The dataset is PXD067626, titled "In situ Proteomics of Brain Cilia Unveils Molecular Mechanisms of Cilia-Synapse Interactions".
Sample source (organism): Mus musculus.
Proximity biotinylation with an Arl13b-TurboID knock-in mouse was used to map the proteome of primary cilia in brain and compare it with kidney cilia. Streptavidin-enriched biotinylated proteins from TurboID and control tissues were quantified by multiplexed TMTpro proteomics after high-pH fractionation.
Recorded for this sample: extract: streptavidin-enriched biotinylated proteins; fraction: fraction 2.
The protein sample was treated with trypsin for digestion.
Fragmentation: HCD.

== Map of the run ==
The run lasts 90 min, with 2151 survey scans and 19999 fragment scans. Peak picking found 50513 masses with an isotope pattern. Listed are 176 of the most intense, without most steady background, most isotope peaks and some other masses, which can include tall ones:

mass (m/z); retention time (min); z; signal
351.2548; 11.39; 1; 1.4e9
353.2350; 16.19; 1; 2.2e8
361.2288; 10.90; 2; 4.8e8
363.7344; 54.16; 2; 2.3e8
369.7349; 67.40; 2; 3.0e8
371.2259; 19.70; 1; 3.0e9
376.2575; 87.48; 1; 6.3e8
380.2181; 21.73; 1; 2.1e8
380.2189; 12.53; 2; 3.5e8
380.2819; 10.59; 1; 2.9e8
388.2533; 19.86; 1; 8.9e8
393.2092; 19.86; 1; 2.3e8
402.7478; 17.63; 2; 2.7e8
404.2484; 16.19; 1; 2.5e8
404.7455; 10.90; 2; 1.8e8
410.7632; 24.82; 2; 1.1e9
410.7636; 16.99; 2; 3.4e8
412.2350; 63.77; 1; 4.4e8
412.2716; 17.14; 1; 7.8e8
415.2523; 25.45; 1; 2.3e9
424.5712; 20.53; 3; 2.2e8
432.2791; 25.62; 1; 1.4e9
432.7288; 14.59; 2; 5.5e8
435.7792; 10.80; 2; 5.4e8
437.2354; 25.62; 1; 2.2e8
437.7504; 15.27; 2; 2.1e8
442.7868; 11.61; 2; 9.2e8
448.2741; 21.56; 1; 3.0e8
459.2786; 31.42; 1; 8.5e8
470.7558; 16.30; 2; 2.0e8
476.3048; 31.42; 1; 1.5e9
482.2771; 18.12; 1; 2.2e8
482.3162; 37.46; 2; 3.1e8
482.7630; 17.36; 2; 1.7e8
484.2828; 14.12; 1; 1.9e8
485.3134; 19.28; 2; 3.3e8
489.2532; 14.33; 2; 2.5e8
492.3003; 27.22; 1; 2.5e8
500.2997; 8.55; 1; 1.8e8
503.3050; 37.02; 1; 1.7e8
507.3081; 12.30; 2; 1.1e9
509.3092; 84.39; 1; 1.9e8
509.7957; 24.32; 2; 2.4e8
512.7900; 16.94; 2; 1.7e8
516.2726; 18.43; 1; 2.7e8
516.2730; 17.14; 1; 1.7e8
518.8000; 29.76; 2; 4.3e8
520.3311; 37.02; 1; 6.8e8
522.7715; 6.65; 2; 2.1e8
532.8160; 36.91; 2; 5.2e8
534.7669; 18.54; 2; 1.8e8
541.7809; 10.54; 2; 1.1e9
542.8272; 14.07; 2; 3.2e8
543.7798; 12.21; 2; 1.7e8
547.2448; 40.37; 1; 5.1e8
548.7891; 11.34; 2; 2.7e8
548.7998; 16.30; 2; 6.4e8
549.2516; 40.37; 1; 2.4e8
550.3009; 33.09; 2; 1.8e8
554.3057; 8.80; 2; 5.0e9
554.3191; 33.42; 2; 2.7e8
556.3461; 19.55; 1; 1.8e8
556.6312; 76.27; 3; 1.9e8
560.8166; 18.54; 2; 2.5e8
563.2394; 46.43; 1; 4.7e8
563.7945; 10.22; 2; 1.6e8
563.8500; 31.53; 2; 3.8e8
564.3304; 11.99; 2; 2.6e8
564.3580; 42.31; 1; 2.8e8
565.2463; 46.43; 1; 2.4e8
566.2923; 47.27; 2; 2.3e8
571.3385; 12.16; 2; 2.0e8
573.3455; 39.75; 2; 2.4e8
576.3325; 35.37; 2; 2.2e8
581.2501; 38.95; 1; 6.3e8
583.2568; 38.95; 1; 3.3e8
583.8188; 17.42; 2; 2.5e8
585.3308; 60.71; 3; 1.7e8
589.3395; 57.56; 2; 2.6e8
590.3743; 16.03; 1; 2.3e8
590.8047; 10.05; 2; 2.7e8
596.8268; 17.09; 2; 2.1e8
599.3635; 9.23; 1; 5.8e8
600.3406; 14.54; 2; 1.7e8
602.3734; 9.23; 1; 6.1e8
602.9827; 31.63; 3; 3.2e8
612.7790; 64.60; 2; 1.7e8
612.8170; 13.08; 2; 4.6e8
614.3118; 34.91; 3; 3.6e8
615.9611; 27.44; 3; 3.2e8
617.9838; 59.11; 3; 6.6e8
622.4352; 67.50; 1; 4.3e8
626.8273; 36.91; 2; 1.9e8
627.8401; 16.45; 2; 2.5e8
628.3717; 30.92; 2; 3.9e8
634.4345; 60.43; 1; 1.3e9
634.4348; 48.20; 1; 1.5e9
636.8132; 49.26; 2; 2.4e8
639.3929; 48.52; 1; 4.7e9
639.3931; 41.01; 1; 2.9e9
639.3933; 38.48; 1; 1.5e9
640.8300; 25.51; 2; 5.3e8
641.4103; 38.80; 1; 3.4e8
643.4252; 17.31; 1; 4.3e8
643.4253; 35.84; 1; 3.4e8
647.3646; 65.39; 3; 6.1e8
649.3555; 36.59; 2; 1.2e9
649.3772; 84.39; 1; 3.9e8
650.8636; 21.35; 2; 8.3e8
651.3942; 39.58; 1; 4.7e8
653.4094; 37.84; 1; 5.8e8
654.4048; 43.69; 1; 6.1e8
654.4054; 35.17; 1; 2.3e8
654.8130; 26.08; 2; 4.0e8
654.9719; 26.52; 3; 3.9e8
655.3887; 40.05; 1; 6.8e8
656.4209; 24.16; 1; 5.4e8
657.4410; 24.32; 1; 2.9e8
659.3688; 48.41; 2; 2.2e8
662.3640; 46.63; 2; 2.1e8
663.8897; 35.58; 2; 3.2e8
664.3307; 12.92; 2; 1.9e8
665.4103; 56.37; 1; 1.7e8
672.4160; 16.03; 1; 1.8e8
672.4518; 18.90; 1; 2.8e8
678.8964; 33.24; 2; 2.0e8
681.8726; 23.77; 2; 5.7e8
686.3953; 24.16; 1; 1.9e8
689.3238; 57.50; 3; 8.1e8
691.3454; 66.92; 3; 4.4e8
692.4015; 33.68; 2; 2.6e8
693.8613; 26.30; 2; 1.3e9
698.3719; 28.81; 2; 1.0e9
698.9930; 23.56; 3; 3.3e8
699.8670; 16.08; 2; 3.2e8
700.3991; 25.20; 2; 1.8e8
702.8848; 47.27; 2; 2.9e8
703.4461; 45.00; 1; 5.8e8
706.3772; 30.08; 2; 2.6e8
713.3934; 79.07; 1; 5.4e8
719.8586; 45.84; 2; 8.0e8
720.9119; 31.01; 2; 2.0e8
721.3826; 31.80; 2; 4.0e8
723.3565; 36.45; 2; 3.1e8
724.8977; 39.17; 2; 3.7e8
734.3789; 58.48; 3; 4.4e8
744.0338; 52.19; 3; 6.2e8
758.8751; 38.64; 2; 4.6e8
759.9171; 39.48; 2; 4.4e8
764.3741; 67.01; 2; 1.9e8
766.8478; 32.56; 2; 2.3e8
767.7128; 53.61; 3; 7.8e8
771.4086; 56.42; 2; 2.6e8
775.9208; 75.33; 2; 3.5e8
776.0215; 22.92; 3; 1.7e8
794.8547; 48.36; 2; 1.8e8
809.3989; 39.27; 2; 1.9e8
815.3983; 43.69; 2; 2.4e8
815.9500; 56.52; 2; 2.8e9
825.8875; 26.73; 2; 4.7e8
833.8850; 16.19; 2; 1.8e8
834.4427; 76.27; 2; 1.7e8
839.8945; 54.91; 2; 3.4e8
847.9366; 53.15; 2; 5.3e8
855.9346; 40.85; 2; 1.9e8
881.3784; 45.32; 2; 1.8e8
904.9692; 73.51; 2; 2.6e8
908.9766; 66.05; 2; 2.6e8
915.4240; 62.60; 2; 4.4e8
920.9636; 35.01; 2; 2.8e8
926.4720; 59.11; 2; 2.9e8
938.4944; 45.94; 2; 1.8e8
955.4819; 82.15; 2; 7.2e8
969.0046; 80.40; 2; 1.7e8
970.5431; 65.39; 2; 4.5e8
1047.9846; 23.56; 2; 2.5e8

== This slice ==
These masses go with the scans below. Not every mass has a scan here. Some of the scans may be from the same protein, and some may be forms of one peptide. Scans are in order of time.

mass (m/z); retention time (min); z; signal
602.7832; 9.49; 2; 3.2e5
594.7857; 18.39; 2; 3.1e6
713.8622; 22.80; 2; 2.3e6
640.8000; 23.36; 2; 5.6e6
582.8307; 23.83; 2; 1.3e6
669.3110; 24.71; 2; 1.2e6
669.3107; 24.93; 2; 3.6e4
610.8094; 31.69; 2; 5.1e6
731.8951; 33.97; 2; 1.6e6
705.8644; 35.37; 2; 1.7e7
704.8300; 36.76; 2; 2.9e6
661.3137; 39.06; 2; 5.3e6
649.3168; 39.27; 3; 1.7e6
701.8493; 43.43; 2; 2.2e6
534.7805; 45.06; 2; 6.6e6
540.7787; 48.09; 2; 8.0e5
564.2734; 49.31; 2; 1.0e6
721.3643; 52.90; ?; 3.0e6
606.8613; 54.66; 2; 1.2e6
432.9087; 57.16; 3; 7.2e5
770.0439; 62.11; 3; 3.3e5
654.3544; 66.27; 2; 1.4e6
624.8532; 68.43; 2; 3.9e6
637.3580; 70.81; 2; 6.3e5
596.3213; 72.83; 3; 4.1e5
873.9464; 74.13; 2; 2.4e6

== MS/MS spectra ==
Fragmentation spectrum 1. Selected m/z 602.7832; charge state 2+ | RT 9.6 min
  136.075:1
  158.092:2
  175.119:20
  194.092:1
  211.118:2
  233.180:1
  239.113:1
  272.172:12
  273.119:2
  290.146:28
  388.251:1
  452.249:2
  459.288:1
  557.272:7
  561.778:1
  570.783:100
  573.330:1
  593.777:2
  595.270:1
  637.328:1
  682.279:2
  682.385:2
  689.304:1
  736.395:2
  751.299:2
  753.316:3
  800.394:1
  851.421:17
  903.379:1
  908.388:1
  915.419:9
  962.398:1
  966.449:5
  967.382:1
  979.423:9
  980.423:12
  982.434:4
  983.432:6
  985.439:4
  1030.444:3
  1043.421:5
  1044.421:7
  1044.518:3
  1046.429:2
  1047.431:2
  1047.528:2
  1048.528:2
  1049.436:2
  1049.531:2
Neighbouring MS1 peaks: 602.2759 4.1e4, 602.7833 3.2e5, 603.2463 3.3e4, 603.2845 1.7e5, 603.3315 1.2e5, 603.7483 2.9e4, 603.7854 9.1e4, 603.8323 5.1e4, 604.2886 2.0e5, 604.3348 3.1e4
Fragment ions:
y1	175.12
y2	290.15
y6	682.28
y7	753.32
b1	452.25
b4	637.33
b5	800.39
b6	915.42
b7	1030.44
y1-NH3	158.09
y2-NH3	273.12
b2-CH4SO	459.29
b4-CH4SO	573.33
b5-CH4SO	736.40
b6-CH4SO	851.42
b7-CH4SO	966.45
precursor-CH4SO 2+	570.78
precursor-H2O 2+	593.78
immonium Y	136.08
Best candidate: [+304.2071]-M[+15.9949]AGGYDDR
Confidence in the match: secure
Other candidates: nothing close
From: Alpha-1,3/1,6-mannosyltransferase ALG2 (Alg2, Q9DBE8)

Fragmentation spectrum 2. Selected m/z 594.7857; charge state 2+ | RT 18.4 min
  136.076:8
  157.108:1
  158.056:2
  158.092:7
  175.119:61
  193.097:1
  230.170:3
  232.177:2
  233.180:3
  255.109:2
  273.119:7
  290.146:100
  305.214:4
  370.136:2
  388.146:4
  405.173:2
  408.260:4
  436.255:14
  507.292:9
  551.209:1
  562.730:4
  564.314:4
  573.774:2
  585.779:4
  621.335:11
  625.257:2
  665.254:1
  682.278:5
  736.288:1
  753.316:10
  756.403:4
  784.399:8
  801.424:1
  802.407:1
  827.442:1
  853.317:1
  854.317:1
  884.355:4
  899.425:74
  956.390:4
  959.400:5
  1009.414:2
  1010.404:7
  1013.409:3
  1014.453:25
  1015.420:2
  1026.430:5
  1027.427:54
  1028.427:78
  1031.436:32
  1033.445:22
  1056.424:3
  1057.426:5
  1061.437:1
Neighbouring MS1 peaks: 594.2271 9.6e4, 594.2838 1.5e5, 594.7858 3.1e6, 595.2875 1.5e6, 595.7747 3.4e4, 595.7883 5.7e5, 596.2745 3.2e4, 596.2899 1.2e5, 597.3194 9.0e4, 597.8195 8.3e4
Against scan 1, this peptide measures about 15.99 Da lighter. Shared peaks include that scan's y1, y2, y6 and y7. Moved by the same mass: that scan's b1 to 436.26, b4 to 621.34, b5 to 784.40, b6 to 899.43, b7 to 1014.45.
Fragment ions:
y1	175.12
y2	290.15
y3	405.17
y5	625.26
y6	682.28
y7	753.32
b1	436.26
b2	507.29
b3	564.31
b4	621.34
b5	784.40
b6	899.43
b7	1014.45
y1-H2O	157.11
y1-NH3	158.09
y2-NH3	273.12
y3-NH3	388.15
y4-NH3	551.21
y6-NH3	665.25
y7-NH3	736.29
a1	408.26
a5	756.40
precursor-H2O 2+	585.78
immonium Y	136.08
whole tag	305.21
Best candidate: [+304.2071]-MAGGYDDR
Confidence in the match: secure
Other candidates: nothing close
From: Alpha-1,3/1,6-mannosyltransferase ALG2 (Alg2, Q9DBE8)

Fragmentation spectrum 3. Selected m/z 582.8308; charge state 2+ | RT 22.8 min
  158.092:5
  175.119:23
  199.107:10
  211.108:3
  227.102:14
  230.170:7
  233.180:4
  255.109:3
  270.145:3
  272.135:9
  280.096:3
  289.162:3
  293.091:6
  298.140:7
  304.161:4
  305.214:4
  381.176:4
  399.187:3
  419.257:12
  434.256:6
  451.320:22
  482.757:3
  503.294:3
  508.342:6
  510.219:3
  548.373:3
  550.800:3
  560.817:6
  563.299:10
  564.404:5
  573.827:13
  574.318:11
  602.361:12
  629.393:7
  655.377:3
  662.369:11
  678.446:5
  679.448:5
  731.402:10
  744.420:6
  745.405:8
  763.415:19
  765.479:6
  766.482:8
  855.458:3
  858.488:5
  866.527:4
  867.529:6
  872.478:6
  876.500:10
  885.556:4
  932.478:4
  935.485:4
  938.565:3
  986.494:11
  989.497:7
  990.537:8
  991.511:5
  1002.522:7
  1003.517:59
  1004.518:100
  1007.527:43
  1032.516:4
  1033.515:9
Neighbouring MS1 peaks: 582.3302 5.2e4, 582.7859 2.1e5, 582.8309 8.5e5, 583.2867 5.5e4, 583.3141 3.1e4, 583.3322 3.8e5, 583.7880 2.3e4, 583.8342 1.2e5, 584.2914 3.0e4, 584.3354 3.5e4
Fragment ions:
y1	175.12
y2	289.16
y4	503.29
y5	602.36
y6	731.40
b1	434.26
b2	563.30
b3	662.37
b4	763.42
b5	876.50
b6	990.54
y1-NH3	158.09
y2-NH3	272.14
b4-H2O	745.41
b5-H2O	858.49
precursor-H2O 2+	573.83
precursor-NH3 2+	574.32
whole tag	305.21
Best candidate: [+304.2071]-EEVTINR
Confidence in the match: secure
Other candidates: nothing close
From: Histidine--tRNA ligase, mitochondrial (Hars2, Q99KK9)

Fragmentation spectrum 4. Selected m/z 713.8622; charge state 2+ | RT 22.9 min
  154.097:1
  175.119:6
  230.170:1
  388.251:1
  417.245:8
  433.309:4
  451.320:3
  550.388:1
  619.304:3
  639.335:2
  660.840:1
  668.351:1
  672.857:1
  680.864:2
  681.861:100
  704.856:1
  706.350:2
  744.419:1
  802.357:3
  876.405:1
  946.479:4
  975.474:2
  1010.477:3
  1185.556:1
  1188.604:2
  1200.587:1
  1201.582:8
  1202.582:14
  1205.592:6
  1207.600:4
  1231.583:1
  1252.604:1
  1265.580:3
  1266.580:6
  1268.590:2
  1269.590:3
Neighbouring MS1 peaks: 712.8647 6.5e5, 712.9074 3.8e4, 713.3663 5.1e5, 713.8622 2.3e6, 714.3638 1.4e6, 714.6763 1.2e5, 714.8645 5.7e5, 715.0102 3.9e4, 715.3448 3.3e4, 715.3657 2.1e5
Fragment ions:
y1	175.12
y3	417.25
y5	619.30
y7	876.41
y8	975.47
b6	1010.48
b8	1252.60
b4-CH4SO	744.42
b6-CH4SO	946.48
b8-CH4SO	1188.60
precursor-CH4SO 2+	681.86
precursor-H2O 2+	704.86
Best candidate: [+304.2071]-M[+15.9949]VQESDLER
Confidence in the match: probable
Other candidates: nothing close
From: Alpha-1,3/1,6-mannosyltransferase ALG2 (Alg2, Q9DBE8)

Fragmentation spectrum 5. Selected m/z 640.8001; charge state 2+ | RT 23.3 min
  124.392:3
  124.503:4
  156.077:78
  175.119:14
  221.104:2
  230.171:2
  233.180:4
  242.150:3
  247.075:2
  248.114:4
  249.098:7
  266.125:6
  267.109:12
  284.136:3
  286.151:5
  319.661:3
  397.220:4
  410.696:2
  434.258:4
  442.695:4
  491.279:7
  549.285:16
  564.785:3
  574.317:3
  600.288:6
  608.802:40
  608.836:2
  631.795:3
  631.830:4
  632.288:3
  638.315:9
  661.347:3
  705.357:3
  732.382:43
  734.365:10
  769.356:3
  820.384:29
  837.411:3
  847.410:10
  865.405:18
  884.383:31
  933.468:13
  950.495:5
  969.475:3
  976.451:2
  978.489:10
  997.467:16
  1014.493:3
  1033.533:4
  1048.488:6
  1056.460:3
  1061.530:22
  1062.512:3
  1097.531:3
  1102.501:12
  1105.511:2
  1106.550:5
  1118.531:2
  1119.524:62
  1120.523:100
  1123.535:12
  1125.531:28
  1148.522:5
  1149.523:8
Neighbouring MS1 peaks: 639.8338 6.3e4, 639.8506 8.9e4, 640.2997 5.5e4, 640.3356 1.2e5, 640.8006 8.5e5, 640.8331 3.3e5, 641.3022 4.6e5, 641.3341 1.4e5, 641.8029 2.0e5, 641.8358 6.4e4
Fragment ions:
y1	156.08
y2	284.14
y3	397.22
b2	491.28
b3	638.32
b4	769.36
b5	884.38
b6	997.47
b7	1125.53
y2-H2O	266.13
y2-NH3	267.11
y4-NH3 2+	248.11
b3-CH4SO	574.32
b4-CH4SO	705.36
b5-CH4SO	820.38
b6-CH4SO	933.47
b7-CH4SO	1061.53
a6	969.48
a7	1097.53
precursor-CH4SO 2+	608.80
precursor-H2O 2+	631.80
precursor-NH3 2+	632.29
Best candidate: [+304.2071]-GEM[+15.9949]MDLQH
Confidence in the match: secure
Other candidates: nothing close
From: L-lactate dehydrogenase B chain (Ldhb, P16125) (or a close relative)

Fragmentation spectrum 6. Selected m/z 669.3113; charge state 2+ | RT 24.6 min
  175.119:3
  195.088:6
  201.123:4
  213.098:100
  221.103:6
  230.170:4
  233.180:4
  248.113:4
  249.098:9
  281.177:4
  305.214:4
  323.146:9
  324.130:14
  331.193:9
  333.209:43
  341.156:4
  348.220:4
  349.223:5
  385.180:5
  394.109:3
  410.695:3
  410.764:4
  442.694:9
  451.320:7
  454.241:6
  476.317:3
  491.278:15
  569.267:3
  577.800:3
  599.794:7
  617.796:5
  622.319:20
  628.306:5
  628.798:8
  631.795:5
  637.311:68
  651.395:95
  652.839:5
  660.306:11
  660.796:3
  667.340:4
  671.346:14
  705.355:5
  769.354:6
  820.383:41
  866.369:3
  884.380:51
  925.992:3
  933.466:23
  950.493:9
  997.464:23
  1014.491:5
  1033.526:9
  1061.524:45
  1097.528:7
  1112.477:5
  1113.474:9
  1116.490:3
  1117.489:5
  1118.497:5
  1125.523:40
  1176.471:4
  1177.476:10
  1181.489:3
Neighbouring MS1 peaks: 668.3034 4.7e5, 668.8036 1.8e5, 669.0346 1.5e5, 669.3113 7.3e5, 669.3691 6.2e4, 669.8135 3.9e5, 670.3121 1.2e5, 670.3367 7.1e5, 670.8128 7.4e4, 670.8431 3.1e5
Relative to scan 5, the neutral mass is about 57.02 Da heavier. The peaks in common include that scan's b2, b4, b5, b6 and b7. Moved by the same mass: that scan's y1 to 213.10 (y2 here), y2 to 341.16 (y3 here), y3 to 454.24 (y4 here).
Fragment ions:
y2	213.10
y3	341.16
y4	454.24
y5	569.27
b2	491.28
b3	622.32
b4	769.35
b5	884.38
b6	997.46
b7	1125.52
b8 2+	631.80
y2-H2O	195.09
y3-H2O	323.15
y3-NH3	324.13
b4-CH4SO	705.36
b5-CH4SO	820.38
b5-H2O	866.37
b6-CH4SO	933.47
b7-CH4SO	1061.52
a7	1097.53
precursor-CH4SO 2+	637.31
precursor-H2O 2+	660.31
precursor-NH3 2+	660.80
internal MM[+15.9949]D	394.11
whole tag	305.21
Best candidate: [+304.2071]-GEMM[+15.9949]DLQHG
Confidence in the match: secure
Other candidates: nothing close
From: L-lactate dehydrogenase B chain (Ldhb, P16125) (or a close relative)

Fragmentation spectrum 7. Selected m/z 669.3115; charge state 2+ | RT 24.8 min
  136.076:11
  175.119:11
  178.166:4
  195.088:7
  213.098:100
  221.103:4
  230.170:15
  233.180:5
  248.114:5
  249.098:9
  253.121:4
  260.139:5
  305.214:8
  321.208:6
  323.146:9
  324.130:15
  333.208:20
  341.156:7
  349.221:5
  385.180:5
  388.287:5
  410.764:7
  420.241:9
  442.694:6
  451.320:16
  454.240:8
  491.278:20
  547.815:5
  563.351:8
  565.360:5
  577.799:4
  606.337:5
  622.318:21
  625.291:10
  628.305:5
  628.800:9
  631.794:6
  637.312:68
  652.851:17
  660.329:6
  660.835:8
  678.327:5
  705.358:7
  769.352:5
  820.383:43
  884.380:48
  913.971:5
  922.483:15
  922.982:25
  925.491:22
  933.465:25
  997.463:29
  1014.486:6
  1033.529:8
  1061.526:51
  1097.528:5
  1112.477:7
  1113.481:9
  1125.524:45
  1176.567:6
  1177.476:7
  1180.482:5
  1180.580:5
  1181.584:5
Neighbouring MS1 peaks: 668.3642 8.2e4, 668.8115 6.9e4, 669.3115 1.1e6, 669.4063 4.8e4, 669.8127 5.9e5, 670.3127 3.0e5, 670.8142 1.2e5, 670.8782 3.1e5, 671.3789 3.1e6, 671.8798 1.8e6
The same precursor as scan 6 and at about the same time. Shared peaks include that scan's b4, b5, b6, b7, b8 2+, y2, y3 and y4.
Fragment ions:
y2	213.10
y3	341.16
y4	454.24
b2	491.28
b3	622.32
b4	769.35
b5	884.38
b6	997.46
b7	1125.52
b8 2+	631.79
y2-H2O	195.09
y3-H2O	323.15
y3-NH3	324.13
b4-CH4SO	705.36
b5-CH4SO	820.38
b6-CH4SO	933.47
b7-CH4SO	1061.53
a7	1097.53
precursor-CH4SO 2+	637.31
whole tag	305.21
Best candidate: [+304.2071]-GEMM[+15.9949]DLQHG
Confidence in the match: secure
Other candidates: nothing close
From: L-lactate dehydrogenase B chain (Ldhb, P16125) (or a close relative)

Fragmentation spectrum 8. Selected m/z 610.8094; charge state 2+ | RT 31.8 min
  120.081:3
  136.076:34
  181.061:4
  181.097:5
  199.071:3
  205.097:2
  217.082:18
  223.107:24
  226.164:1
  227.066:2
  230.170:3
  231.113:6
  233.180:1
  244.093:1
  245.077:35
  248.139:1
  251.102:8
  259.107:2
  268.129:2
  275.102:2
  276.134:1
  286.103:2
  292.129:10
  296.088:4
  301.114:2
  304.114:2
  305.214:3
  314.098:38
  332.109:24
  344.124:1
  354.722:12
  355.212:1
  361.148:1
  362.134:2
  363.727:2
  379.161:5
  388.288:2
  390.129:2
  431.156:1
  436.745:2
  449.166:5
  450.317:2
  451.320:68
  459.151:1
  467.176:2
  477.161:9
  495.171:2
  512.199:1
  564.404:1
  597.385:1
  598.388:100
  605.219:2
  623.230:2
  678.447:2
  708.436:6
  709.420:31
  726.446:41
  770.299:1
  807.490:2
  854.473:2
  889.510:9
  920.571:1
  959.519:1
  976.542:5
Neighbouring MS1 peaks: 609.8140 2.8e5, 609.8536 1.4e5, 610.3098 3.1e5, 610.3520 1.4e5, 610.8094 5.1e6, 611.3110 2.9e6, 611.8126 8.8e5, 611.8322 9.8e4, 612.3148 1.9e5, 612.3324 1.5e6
Fragment ions:
y1	451.32
y2	598.39
y3	726.45
y4	889.51
y5	976.54
b2	245.08
b3	332.11
b4	495.17
b5	623.23
b6	770.30
y3-H2O	708.44
y3-NH3	709.42
y4-NH3 2+	436.75
y5-NH3	959.52
b2-H2O	227.07
b3-H2O	314.10
b4-H2O	477.16
b5-H2O	605.22
a2	217.08
a3	304.11
a4	467.18
internal SY-CO	223.11
internal QF-CO	248.14
internal SY	251.10
internal QF	276.13
internal YQ	292.13
internal SYQ-H2O	361.15
internal SYQ	379.16
immonium F	120.08
immonium Y	136.08
whole tag	305.21
Best candidate: DESYQFK[+304.2071]
Confidence in the match: secure
Other candidates: nothing close
From: Protein rogdi homolog (Rogdi, Q3TDK6)

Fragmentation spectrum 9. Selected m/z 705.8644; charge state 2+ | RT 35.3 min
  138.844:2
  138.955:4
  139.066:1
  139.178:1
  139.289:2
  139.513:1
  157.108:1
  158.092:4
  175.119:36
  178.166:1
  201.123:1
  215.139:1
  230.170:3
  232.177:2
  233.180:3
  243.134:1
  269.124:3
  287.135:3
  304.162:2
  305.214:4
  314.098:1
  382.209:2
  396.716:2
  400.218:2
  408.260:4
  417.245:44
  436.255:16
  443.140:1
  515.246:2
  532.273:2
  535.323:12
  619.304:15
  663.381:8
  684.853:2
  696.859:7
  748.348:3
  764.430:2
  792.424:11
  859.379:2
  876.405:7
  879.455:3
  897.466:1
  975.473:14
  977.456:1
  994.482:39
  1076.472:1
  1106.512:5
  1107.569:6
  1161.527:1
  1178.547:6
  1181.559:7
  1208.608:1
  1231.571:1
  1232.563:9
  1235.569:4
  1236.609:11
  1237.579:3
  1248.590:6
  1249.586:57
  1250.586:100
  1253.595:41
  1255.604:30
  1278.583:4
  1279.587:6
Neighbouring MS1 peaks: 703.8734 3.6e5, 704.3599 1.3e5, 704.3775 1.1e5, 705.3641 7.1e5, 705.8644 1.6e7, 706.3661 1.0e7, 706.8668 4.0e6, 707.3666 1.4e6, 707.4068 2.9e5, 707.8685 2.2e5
Compared with scan 4, this peptide measures about 16.00 Da lighter. Recurring here: scan 4's y1, y3, y5, y7 and y8. Shifted by that mass: scan 4's b6 to 994.48, b8 to 1236.61.
Fragment ions:
y1	175.12
y2	304.16
y3	417.25
y4	532.27
y5	619.30
y6	748.35
y7	876.41
y8	975.47
b1	436.26
b2	535.32
b3	663.38
b4	792.42
b5	879.46
b6	994.48
b7	1107.57
b8	1236.61
y1-H2O	157.11
y1-NH3	158.09
y2-NH3	287.14
y3-NH3	400.22
y4-NH3	515.25
y7-NH3	859.38
b6-NH3	977.46
a1	408.26
a4	764.43
a8	1208.61
precursor-H2O 2+	696.86
internal LE-CO	215.14
internal LE	243.13
whole tag	305.21
Best candidate: [+304.2071]-MVQESDLER
Confidence in the match: secure
Other candidates: nothing close
From: Alpha-1,3/1,6-mannosyltransferase ALG2 (Alg2, Q9DBE8)

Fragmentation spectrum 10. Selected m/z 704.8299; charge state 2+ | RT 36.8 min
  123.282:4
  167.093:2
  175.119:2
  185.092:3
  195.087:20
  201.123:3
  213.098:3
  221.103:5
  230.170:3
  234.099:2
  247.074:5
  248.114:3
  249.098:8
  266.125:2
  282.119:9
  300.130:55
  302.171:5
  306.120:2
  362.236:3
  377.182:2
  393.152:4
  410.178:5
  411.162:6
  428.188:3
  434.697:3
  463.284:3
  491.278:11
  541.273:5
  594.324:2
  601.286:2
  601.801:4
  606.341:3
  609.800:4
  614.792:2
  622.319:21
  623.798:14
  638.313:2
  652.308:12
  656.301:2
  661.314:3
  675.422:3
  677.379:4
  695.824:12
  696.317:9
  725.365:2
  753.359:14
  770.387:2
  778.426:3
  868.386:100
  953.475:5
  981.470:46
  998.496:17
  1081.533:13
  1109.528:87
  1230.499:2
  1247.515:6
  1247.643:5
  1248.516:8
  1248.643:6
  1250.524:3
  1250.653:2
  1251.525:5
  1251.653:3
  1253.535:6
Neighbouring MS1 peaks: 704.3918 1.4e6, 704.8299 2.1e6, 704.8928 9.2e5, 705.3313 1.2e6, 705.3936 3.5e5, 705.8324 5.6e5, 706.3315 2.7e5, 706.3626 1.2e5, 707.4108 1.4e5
Fragment ions:
y3	300.13
y4	428.19
y5	541.27
y6	656.30
b1	362.24
b2	491.28
b3	622.32
b4	753.36
b5	868.39
b6	981.47
b7	1109.53
b8 2+	623.80
b9 2+	652.31
y3-H2O	282.12
y4-H2O	410.18
y4-NH3	411.16
b8-H2O 2+	614.79
a2	463.28
a3	594.32
a4	725.37
a6	953.48
a7	1081.53
precursor-H2O 2+	695.82
precursor-NH3 2+	696.32
internal HG-CO	167.09
internal HG	195.09
internal MD	247.07
internal QH	266.13
Best candidate: [+304.2071]-GEMMDLQHGS
Confidence in the match: secure
Other candidates: nothing close
From: L-lactate dehydrogenase B chain (Ldhb, P16125) (or a close relative)

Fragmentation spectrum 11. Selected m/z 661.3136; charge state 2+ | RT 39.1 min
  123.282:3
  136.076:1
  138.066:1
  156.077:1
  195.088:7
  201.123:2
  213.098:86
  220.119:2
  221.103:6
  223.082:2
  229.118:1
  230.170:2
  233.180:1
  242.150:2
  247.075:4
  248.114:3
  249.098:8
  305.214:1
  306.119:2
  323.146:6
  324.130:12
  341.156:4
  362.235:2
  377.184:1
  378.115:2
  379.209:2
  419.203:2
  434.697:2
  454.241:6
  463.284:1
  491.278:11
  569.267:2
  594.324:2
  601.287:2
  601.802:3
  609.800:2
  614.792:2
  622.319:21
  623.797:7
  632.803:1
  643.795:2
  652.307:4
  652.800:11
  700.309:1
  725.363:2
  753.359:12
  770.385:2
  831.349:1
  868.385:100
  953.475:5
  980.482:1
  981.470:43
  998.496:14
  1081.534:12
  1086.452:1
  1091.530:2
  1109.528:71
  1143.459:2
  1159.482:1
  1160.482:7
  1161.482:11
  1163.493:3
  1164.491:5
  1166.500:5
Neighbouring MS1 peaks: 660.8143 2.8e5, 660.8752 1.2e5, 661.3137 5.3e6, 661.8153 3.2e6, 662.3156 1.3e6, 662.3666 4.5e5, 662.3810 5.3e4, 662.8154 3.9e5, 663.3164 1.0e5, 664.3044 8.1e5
Against scan 6, this peptide measures about 16.00 Da lighter. Recurring here: scan 6's b2, b3, y2, y3, y4 and y5. Shifted by that mass, divided by the ion's charge: that scan's b4 to 753.36, b5 to 868.39, b6 to 981.47, b7 to 1109.53, b8 2+ to 623.80.
Fragment ions:
y2	213.10
y3	341.16
y4	454.24
y5	569.27
y6	700.31
y7	831.35
b1	362.24
b2	491.28
b3	622.32
b4	753.36
b5	868.39
b6	981.47
b7	1109.53
b8 2+	623.80
y2-H2O	195.09
y3-H2O	323.15
y3-NH3	324.13
b8-H2O 2+	614.79
a2	463.28
a3	594.32
a4	725.36
a6	953.48
a7	1081.53
precursor-H2O 2+	652.31
precursor-NH3 2+	652.80
internal DL-CO	201.12
internal DL	229.12
internal LQ	242.15
internal MD	247.08
internal MMD	378.12
internal LQH	379.21
whole tag	305.21
Best candidate: [+304.2071]-GEMMDLQHG
Confidence in the match: secure
Other candidates: nothing close
From: L-lactate dehydrogenase B chain (Ldhb, P16125) (or a close relative)

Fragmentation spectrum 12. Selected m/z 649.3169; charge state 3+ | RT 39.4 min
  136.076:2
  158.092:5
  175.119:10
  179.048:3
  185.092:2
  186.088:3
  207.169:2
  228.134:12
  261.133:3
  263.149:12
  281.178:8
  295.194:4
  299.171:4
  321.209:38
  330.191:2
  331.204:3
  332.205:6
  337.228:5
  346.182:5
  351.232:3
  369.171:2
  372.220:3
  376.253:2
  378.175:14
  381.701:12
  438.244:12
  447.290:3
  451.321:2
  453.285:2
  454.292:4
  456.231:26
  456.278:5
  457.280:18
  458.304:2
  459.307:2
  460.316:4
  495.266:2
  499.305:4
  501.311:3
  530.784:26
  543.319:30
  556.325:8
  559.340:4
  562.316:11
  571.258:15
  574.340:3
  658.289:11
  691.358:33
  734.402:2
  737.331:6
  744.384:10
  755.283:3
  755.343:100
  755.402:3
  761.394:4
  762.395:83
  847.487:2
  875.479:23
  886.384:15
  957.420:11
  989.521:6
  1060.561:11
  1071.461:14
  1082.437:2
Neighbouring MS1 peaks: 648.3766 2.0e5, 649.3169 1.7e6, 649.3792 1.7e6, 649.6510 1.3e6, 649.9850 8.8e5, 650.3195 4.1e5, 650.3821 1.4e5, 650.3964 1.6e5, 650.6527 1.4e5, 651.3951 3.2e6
Fragment ions:
y1	175.12
y4	456.23
y5	571.26
y6	658.29
y7	755.34
y7 2+	378.18
y8	886.38
y9	957.42
y10	1071.46
b1	376.25
b2	447.29
b3	562.32
b4	691.36
b5	762.40
b6	875.48
b7	989.52
b8	1060.56
y1-NH3	158.09
y7-H2O	737.33
y7-H2O 2+	369.17
b5-H2O	744.38
a5	734.40
a6	847.49
internal PS	185.09
internal NA	186.09
internal LN	228.13
internal ALN	299.17
Best candidate: [+304.2071]-AADEALNAMPSN[+0.9840]GSHR
Confidence in the match: secure
Other candidates: nothing close
From: Stromal interaction molecule 1 (Stim1, P70302)

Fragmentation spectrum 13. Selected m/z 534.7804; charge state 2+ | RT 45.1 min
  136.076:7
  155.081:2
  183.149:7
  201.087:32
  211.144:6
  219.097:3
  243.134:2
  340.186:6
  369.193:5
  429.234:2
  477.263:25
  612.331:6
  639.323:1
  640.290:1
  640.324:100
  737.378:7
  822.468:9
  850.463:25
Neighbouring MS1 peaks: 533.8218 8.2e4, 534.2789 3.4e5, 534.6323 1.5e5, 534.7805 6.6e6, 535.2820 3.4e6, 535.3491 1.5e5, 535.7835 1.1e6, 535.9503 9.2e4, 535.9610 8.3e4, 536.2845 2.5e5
Fragment ions:
y2	219.10
y4	429.23
b2	477.26
b3	640.32
b4	737.38
b5	850.46
y2-H2O	201.09
a3	612.33
a5	822.47
internal PL-CO	183.15
internal PL	211.14
internal LE	243.13
internal PLE	340.19
immonium Y	136.08
Best candidate: [+304.2071]-GDYPLEA
Confidence in the match: probable
Other candidates: nothing close
From: Pyruvate kinase PKM (Pkm, P52480)

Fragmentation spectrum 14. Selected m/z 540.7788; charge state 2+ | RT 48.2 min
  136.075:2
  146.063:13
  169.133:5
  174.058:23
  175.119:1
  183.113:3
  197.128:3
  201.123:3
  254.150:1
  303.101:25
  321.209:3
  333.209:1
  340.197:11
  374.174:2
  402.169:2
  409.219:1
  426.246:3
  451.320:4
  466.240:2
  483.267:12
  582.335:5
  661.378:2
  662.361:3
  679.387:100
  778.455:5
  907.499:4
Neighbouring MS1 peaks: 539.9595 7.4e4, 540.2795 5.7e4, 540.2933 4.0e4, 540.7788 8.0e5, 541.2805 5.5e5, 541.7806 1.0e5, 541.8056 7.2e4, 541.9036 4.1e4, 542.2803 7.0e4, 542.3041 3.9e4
Fragment ions:
y1	175.12
y4	426.25
y5	483.27
y6	582.34
y7	679.39
y7 2+	340.20
y8	778.46
y9	907.50
b1	174.06
b2	303.10
b3	402.17
y4-NH3	409.22
y5-NH3	466.24
y7-NH3	662.36
a1	146.06
a3	374.17
internal VP-CO	169.13
internal VP	197.13
internal PVG	254.15
Best candidate: [+42.0106]-MEVPVGPGPR
Confidence in the match: secure
Other candidates: nothing close
From: Protein DENND6B (Dennd6b, Q9D9V7)

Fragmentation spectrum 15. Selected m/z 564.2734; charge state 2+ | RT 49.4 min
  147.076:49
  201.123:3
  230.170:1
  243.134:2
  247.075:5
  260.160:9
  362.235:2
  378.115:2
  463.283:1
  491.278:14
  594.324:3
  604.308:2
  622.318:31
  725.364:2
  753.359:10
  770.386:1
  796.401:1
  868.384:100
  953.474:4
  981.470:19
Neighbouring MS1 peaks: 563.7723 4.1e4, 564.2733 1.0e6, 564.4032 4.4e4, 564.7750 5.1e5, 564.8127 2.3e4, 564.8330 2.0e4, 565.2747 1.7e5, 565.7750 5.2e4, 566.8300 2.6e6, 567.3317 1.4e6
Against scan 11, this peptide measures about 194.08 Da lighter. Shared peaks include scan 11's b1, b2, b3, b4, b5 and b6. Shifted by that mass: scan 11's y3 to 147.08 (y1 here), y4 to 260.16 (y2 here).
Fragment ions:
y1	147.08
y2	260.16
b1	362.24
b2	491.28
b3	622.32
b4	753.36
b5	868.38
b6	981.47
y2-NH3	243.13
b3-H2O	604.31
a2	463.28
a3	594.32
a4	725.36
a6	953.47
internal MD	247.08
internal MMD	378.12
Best candidate: [+304.2071]-GEMMDLQ
Confidence in the match: secure
Other candidates: nothing close
From: L-lactate dehydrogenase B chain (Ldhb, P16125) (or a close relative)

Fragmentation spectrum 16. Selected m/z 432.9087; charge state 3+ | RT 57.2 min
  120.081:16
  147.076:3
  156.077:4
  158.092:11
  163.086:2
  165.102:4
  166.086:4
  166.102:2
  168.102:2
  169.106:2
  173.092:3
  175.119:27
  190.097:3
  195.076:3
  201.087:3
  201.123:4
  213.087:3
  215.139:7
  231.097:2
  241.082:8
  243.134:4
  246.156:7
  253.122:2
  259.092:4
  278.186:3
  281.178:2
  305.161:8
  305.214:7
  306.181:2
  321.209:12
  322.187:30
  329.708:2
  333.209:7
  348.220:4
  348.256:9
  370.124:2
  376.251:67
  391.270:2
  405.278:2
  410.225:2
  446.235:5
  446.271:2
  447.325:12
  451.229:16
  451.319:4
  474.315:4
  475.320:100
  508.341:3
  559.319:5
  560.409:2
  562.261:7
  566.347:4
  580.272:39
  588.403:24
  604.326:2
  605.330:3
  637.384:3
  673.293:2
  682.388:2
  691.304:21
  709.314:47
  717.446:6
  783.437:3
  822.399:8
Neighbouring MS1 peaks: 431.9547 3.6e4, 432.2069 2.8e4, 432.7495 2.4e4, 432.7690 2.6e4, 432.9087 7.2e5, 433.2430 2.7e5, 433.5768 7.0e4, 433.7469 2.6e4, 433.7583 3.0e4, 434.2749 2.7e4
Fragment ions:
y1	175.12
y2	322.19
y3	451.23
y4	580.27
y5	709.31
y6	822.40
b1	376.25
b2	475.32
b3	588.40
b4	717.45
y1-NH3	158.09
y2-NH3	305.16
y4-H2O	562.26
y5-H2O	691.30
a1	348.26
a2	447.33
a3	560.41
internal LE-CO	215.14
internal EE-CO	231.10
internal EE-H2O	241.08
internal LE	243.13
internal EE	259.09
immonium F	120.08
whole tag	305.21
Best candidate: [+304.2071]-AVLEEEFR
Confidence in the match: secure
Other candidates: nothing close
From: Protein rogdi homolog (Rogdi, Q3TDK6)

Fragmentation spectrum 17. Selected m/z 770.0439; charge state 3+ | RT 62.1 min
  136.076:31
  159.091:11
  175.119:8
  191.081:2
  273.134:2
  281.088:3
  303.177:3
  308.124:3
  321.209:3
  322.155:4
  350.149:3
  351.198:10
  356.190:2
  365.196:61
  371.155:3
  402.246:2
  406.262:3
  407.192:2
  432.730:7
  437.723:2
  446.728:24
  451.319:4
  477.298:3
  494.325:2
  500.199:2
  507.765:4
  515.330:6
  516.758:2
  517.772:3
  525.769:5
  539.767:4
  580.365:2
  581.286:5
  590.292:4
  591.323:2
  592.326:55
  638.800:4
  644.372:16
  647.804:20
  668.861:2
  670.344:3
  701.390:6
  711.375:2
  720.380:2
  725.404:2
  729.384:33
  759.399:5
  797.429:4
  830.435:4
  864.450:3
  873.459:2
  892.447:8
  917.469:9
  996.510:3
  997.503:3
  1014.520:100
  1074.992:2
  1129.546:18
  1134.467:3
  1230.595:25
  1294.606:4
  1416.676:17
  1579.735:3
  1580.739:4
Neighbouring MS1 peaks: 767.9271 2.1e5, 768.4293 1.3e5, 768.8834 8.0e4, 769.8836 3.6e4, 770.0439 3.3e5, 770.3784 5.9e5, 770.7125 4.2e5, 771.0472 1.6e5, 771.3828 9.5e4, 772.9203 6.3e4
Fragment ions:
y1	175.12
y2	303.18
y3	402.25
y4	515.33
y5	644.37
y6	759.40
y7	830.44
y8	917.47
y9	1014.52
y9 2+	507.77
y10	1129.55
y11	1230.60
y12	1416.68
y13	1579.74
b1	406.26
b2	477.30
b3	592.33
b4	729.38
b4 2+	365.20
b5	892.45
b5 2+	446.73
b6 2+	539.77
b7 2+	590.29
b8	1294.61
b8 2+	647.80
y9-H2O	996.51
y9-NH3	997.50
b4-H2O	711.38
b4-H2O 2+	356.19
b5-H2O 2+	437.72
b7-H2O 2+	581.29
b8-H2O 2+	638.80
a4	701.39
a5	864.45
internal YW-CO	322.16
internal YW	350.15
internal DPSA	371.16
internal PSADE	500.20
immonium Y	136.08
immonium W	159.09
y13 M+1	1580.74
Best candidate: [+304.2071]-TADHYWTDPSADELVQR
Confidence in the match: secure
Other candidates: nothing close
From: Small G protein signaling modulator 2 (Sgsm2, Q80U12)

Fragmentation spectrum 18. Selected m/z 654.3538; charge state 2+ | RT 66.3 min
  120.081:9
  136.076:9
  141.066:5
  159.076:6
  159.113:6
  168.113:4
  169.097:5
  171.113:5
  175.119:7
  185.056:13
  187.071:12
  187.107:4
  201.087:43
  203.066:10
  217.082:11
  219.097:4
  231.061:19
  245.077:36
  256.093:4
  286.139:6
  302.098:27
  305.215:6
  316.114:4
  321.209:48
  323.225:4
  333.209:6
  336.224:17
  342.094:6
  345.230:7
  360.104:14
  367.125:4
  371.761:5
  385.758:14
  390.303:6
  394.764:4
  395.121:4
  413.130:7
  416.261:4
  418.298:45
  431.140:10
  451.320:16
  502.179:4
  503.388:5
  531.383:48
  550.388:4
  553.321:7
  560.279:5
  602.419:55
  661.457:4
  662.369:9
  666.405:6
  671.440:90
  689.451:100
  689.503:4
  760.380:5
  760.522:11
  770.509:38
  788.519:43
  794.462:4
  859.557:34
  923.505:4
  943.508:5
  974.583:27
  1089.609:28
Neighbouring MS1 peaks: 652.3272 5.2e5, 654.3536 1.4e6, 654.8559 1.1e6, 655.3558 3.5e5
Fragment ions:
y2	219.10
b1	418.30
b2	531.38
b3	602.42
b4	689.45
b5	788.52
b6	859.56
b7	974.58
b8	1089.61
y2-H2O	201.09
y3-H2O	316.11
y4-H2O	431.14
y5-H2O	502.18
b4-H2O	671.44
b5-H2O	770.51
a1	390.30
a2	503.39
a4	661.46
a5	760.52
internal AS-H2O	141.07
internal AS	159.08
internal SV-CO	159.11
internal SV-H2O	169.10
internal VA	171.11
internal AD	187.07
internal SV	187.11
internal DD-CO	203.07
internal DE-CO	217.08
internal DD	231.06
internal DE	245.08
internal VAD	286.14
internal ADD	302.10
internal DDE-H2O	342.09
internal DDE	360.10
whole tag	305.22
Best candidate: [+304.2071]-LIASVADDEA
Confidence in the match: secure
Other candidates: nothing close
From: L-lactate dehydrogenase B chain (Ldhb, P16125)

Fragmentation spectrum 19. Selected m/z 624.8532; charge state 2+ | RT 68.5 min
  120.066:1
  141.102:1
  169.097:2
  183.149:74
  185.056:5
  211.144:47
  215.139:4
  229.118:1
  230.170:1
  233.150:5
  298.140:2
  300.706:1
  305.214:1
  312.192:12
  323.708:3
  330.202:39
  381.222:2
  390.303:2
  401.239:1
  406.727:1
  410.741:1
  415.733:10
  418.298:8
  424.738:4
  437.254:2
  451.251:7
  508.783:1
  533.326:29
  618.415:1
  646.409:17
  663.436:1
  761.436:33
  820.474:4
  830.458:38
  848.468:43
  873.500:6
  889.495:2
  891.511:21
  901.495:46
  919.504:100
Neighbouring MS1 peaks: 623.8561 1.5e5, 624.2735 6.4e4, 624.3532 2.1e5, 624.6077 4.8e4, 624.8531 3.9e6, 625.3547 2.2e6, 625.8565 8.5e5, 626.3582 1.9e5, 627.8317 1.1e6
Fragment ions:
y1	120.07
y2	233.15
y3	330.20
y4	401.24
b1	418.30
b2	533.33
b3	646.41
b4	761.44
b5	848.47
b6	919.50
y2-H2O	215.14
y3-H2O	312.19
b5-H2O	830.46
b6-H2O	901.50
a1	390.30
a3	618.42
a5	820.47
a6	891.51
internal AP-CO	141.10
internal AP	169.10
internal PI-CO	183.15
internal PI	211.14
internal DI	229.12
whole tag	305.21
Best candidate: [+304.2071]-LDIDSAPIT
Confidence in the match: secure
Other candidates: nothing close
From: Pyruvate kinase PKM (Pkm, P52480)

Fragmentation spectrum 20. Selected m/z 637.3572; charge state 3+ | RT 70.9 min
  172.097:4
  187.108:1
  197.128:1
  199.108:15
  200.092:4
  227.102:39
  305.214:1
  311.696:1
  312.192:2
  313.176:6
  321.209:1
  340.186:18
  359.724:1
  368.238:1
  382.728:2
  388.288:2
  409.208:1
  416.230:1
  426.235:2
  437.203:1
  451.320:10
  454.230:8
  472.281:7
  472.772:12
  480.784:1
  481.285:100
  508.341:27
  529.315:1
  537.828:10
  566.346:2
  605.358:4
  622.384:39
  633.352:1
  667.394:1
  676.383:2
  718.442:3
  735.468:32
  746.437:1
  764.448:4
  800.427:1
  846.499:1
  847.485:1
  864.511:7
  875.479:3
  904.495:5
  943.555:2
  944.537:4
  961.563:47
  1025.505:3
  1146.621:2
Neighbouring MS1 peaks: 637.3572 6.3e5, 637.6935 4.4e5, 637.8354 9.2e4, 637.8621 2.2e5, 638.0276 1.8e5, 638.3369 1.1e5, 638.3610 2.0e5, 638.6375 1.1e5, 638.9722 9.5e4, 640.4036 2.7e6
Fragment ions:
y1	451.32
y2	566.35
y3	667.39
y4	764.45
y4 2+	382.73
b3	676.38
b5	904.50
b7	1146.62
y4-H2O	746.44
y5-H2O	875.48
whole tag	305.21
Best candidate: [+304.2071]-EIEIDIEPTDK[+304.2071]
Confidence in the match: favoured
Other candidates: nothing close
From: Ubiquitin-like protein NEDD8 (Nedd8, P29595), if the peptide is right

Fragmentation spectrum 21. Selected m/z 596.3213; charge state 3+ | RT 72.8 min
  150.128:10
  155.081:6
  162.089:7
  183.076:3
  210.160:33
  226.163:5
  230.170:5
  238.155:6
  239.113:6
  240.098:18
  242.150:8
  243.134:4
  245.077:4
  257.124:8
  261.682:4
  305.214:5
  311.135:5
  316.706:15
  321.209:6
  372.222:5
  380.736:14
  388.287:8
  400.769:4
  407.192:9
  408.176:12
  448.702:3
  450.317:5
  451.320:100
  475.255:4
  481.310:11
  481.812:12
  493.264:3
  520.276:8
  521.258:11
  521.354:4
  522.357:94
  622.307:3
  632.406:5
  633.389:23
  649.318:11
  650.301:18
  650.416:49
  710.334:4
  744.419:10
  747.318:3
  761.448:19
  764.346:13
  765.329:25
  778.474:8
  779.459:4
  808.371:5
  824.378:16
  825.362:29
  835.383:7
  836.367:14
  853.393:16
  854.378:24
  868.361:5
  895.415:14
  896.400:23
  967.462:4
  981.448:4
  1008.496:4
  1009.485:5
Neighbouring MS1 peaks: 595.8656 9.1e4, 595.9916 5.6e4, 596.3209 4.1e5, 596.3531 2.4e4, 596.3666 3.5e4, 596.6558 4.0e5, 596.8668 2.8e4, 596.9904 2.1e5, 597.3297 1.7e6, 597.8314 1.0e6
Fragment ions:
y1	451.32
y1 2+	226.16
y2	522.36
y2 2+	261.68
y3	650.42
y4	778.47
b4	825.36
b5	896.40
b6	1009.49
y3-H2O	632.41
y3-NH3	633.39
y4-NH3	761.45
internal LQ	242.15
internal QQ	257.12
whole tag	305.21
Best candidate: [+304.2071]-DM[+15.9949]EEALQQAK[+304.2071]
Confidence in the match: secure
Other candidates: nothing close
From: Keratin, type II cytoskeletal 1b (Krt77, Q6IFZ6) (or a close relative), a common contaminant

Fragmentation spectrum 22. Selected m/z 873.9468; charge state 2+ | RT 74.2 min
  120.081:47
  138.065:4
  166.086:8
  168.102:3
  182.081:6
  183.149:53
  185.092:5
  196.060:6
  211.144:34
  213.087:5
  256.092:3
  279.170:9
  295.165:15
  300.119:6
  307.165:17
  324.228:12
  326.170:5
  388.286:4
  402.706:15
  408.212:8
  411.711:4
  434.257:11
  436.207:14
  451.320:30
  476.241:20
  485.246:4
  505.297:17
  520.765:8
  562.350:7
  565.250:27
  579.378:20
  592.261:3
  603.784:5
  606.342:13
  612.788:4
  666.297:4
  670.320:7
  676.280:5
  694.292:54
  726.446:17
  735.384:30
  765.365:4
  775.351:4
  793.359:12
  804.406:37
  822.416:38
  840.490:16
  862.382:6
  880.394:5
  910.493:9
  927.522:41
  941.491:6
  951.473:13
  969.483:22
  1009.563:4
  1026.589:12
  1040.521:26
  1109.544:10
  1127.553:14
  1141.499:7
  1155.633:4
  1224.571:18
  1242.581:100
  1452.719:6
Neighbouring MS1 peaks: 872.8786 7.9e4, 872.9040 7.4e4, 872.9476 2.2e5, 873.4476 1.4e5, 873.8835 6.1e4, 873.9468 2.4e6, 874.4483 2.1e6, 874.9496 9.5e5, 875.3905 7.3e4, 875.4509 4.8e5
Fragment ions:
y1	182.08
y2	295.17
b1	434.26
b2	505.30
b3	606.34
b4	735.38
b5	822.42
b6	969.48
b7	1040.52
b8	1127.55
b9	1242.58
b11	1452.72
b5-H2O	804.41
b6-H2O	951.47
b8-H2O	1109.54
b9-H2O	1224.57
a6	941.49
internal PI-CO	183.15
internal DP-CO	185.09
internal PI	211.14
internal DP	213.09
internal SDP	300.12
internal PIL	324.23
internal DPI	326.17
immonium F	120.08
Best candidate: [+304.2071]-EATESFASDPILY
Confidence in the match: probable
Other candidates: nothing close
From: Pyruvate kinase PKM (Pkm, P52480)

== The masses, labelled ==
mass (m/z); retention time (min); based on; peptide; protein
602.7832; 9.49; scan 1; [+304.2071]-M[+15.9949]AGGYDDR; Alg2
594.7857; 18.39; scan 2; [+304.2071]-MAGGYDDR; Alg2
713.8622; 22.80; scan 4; [+304.2071]-M[+15.9949]VQESDLER; Alg2
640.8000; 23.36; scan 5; [+304.2071]-GEM[+15.9949]MDLQH; Ldhb (or a close relative)
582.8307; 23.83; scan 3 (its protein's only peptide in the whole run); [+304.2071]-EEVTINR; Hars2 (rests on one peptide)
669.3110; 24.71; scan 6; [+304.2071]-GEMM[+15.9949]DLQHG; Ldhb (or a close relative)
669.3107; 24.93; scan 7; [+304.2071]-GEMM[+15.9949]DLQHG; Ldhb (or a close relative)
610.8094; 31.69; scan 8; DESYQFK[+304.2071]; Rogdi
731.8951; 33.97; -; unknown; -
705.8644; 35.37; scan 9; [+304.2071]-MVQESDLER; Alg2
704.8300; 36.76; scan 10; [+304.2071]-GEMMDLQHGS; Ldhb (or a close relative)
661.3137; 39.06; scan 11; [+304.2071]-GEMMDLQHG; Ldhb (or a close relative)
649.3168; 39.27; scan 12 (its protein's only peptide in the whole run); [+304.2071]-AADEALNAMPSN[+0.9840]GSHR; Stim1 (rests on one peptide)
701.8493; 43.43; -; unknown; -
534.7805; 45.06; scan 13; [+304.2071]-GDYPLEA; Pkm
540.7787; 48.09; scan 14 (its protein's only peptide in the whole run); [+42.0106]-MEVPVGPGPR; Dennd6b (rests on one peptide)
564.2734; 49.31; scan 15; [+304.2071]-GEMMDLQ; Ldhb (or a close relative)
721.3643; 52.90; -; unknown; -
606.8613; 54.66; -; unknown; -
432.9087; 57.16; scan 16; [+304.2071]-AVLEEEFR; Rogdi
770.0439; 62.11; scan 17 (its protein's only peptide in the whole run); [+304.2071]-TADHYWTDPSADELVQR; Sgsm2 (rests on one peptide)
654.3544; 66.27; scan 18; [+304.2071]-LIASVADDEA; Ldhb
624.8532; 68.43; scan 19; [+304.2071]-LDIDSAPIT; Pkm
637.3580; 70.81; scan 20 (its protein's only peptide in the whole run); [+304.2071]-EIEIDIEPTDK[+304.2071] (uncertain); Nedd8, if the peptide is right (rests on one peptide)
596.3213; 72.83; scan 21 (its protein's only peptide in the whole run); [+304.2071]-DM[+15.9949]EEALQQAK[+304.2071]; Krt77 (or a close relative), a contaminant (rests on one peptide)
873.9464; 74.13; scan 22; [+304.2071]-EATESFASDPILY; Pkm

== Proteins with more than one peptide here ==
- Scans 1, 2, 4 and 9: 2 peptides of Alpha-1,3/1,6-mannosyltransferase ALG2 (Alg2, Q9DBE8). These scans cover residues 266-273 and 287-295 of its 415 residues.
- Scans 5, 6, 7, 10, 11, 15 and 18: 5 peptides of L-lactate dehydrogenase B chain (Ldhb, P16125). These scans cover residues 8-17 and 61-70 of its 334 residues. 4 of the peptides could also come from a close relative.
- Scans 8 and 16: 2 peptides of Protein rogdi homolog (Rogdi, Q3TDK6). These scans cover residues 13-20 and 131-137 of its 287 residues.
- Scans 13, 19 and 22: 3 peptides of Pyruvate kinase PKM (Pkm, P52480). These scans cover residues 33-41, 93-105 and 368-374 of its 531 residues.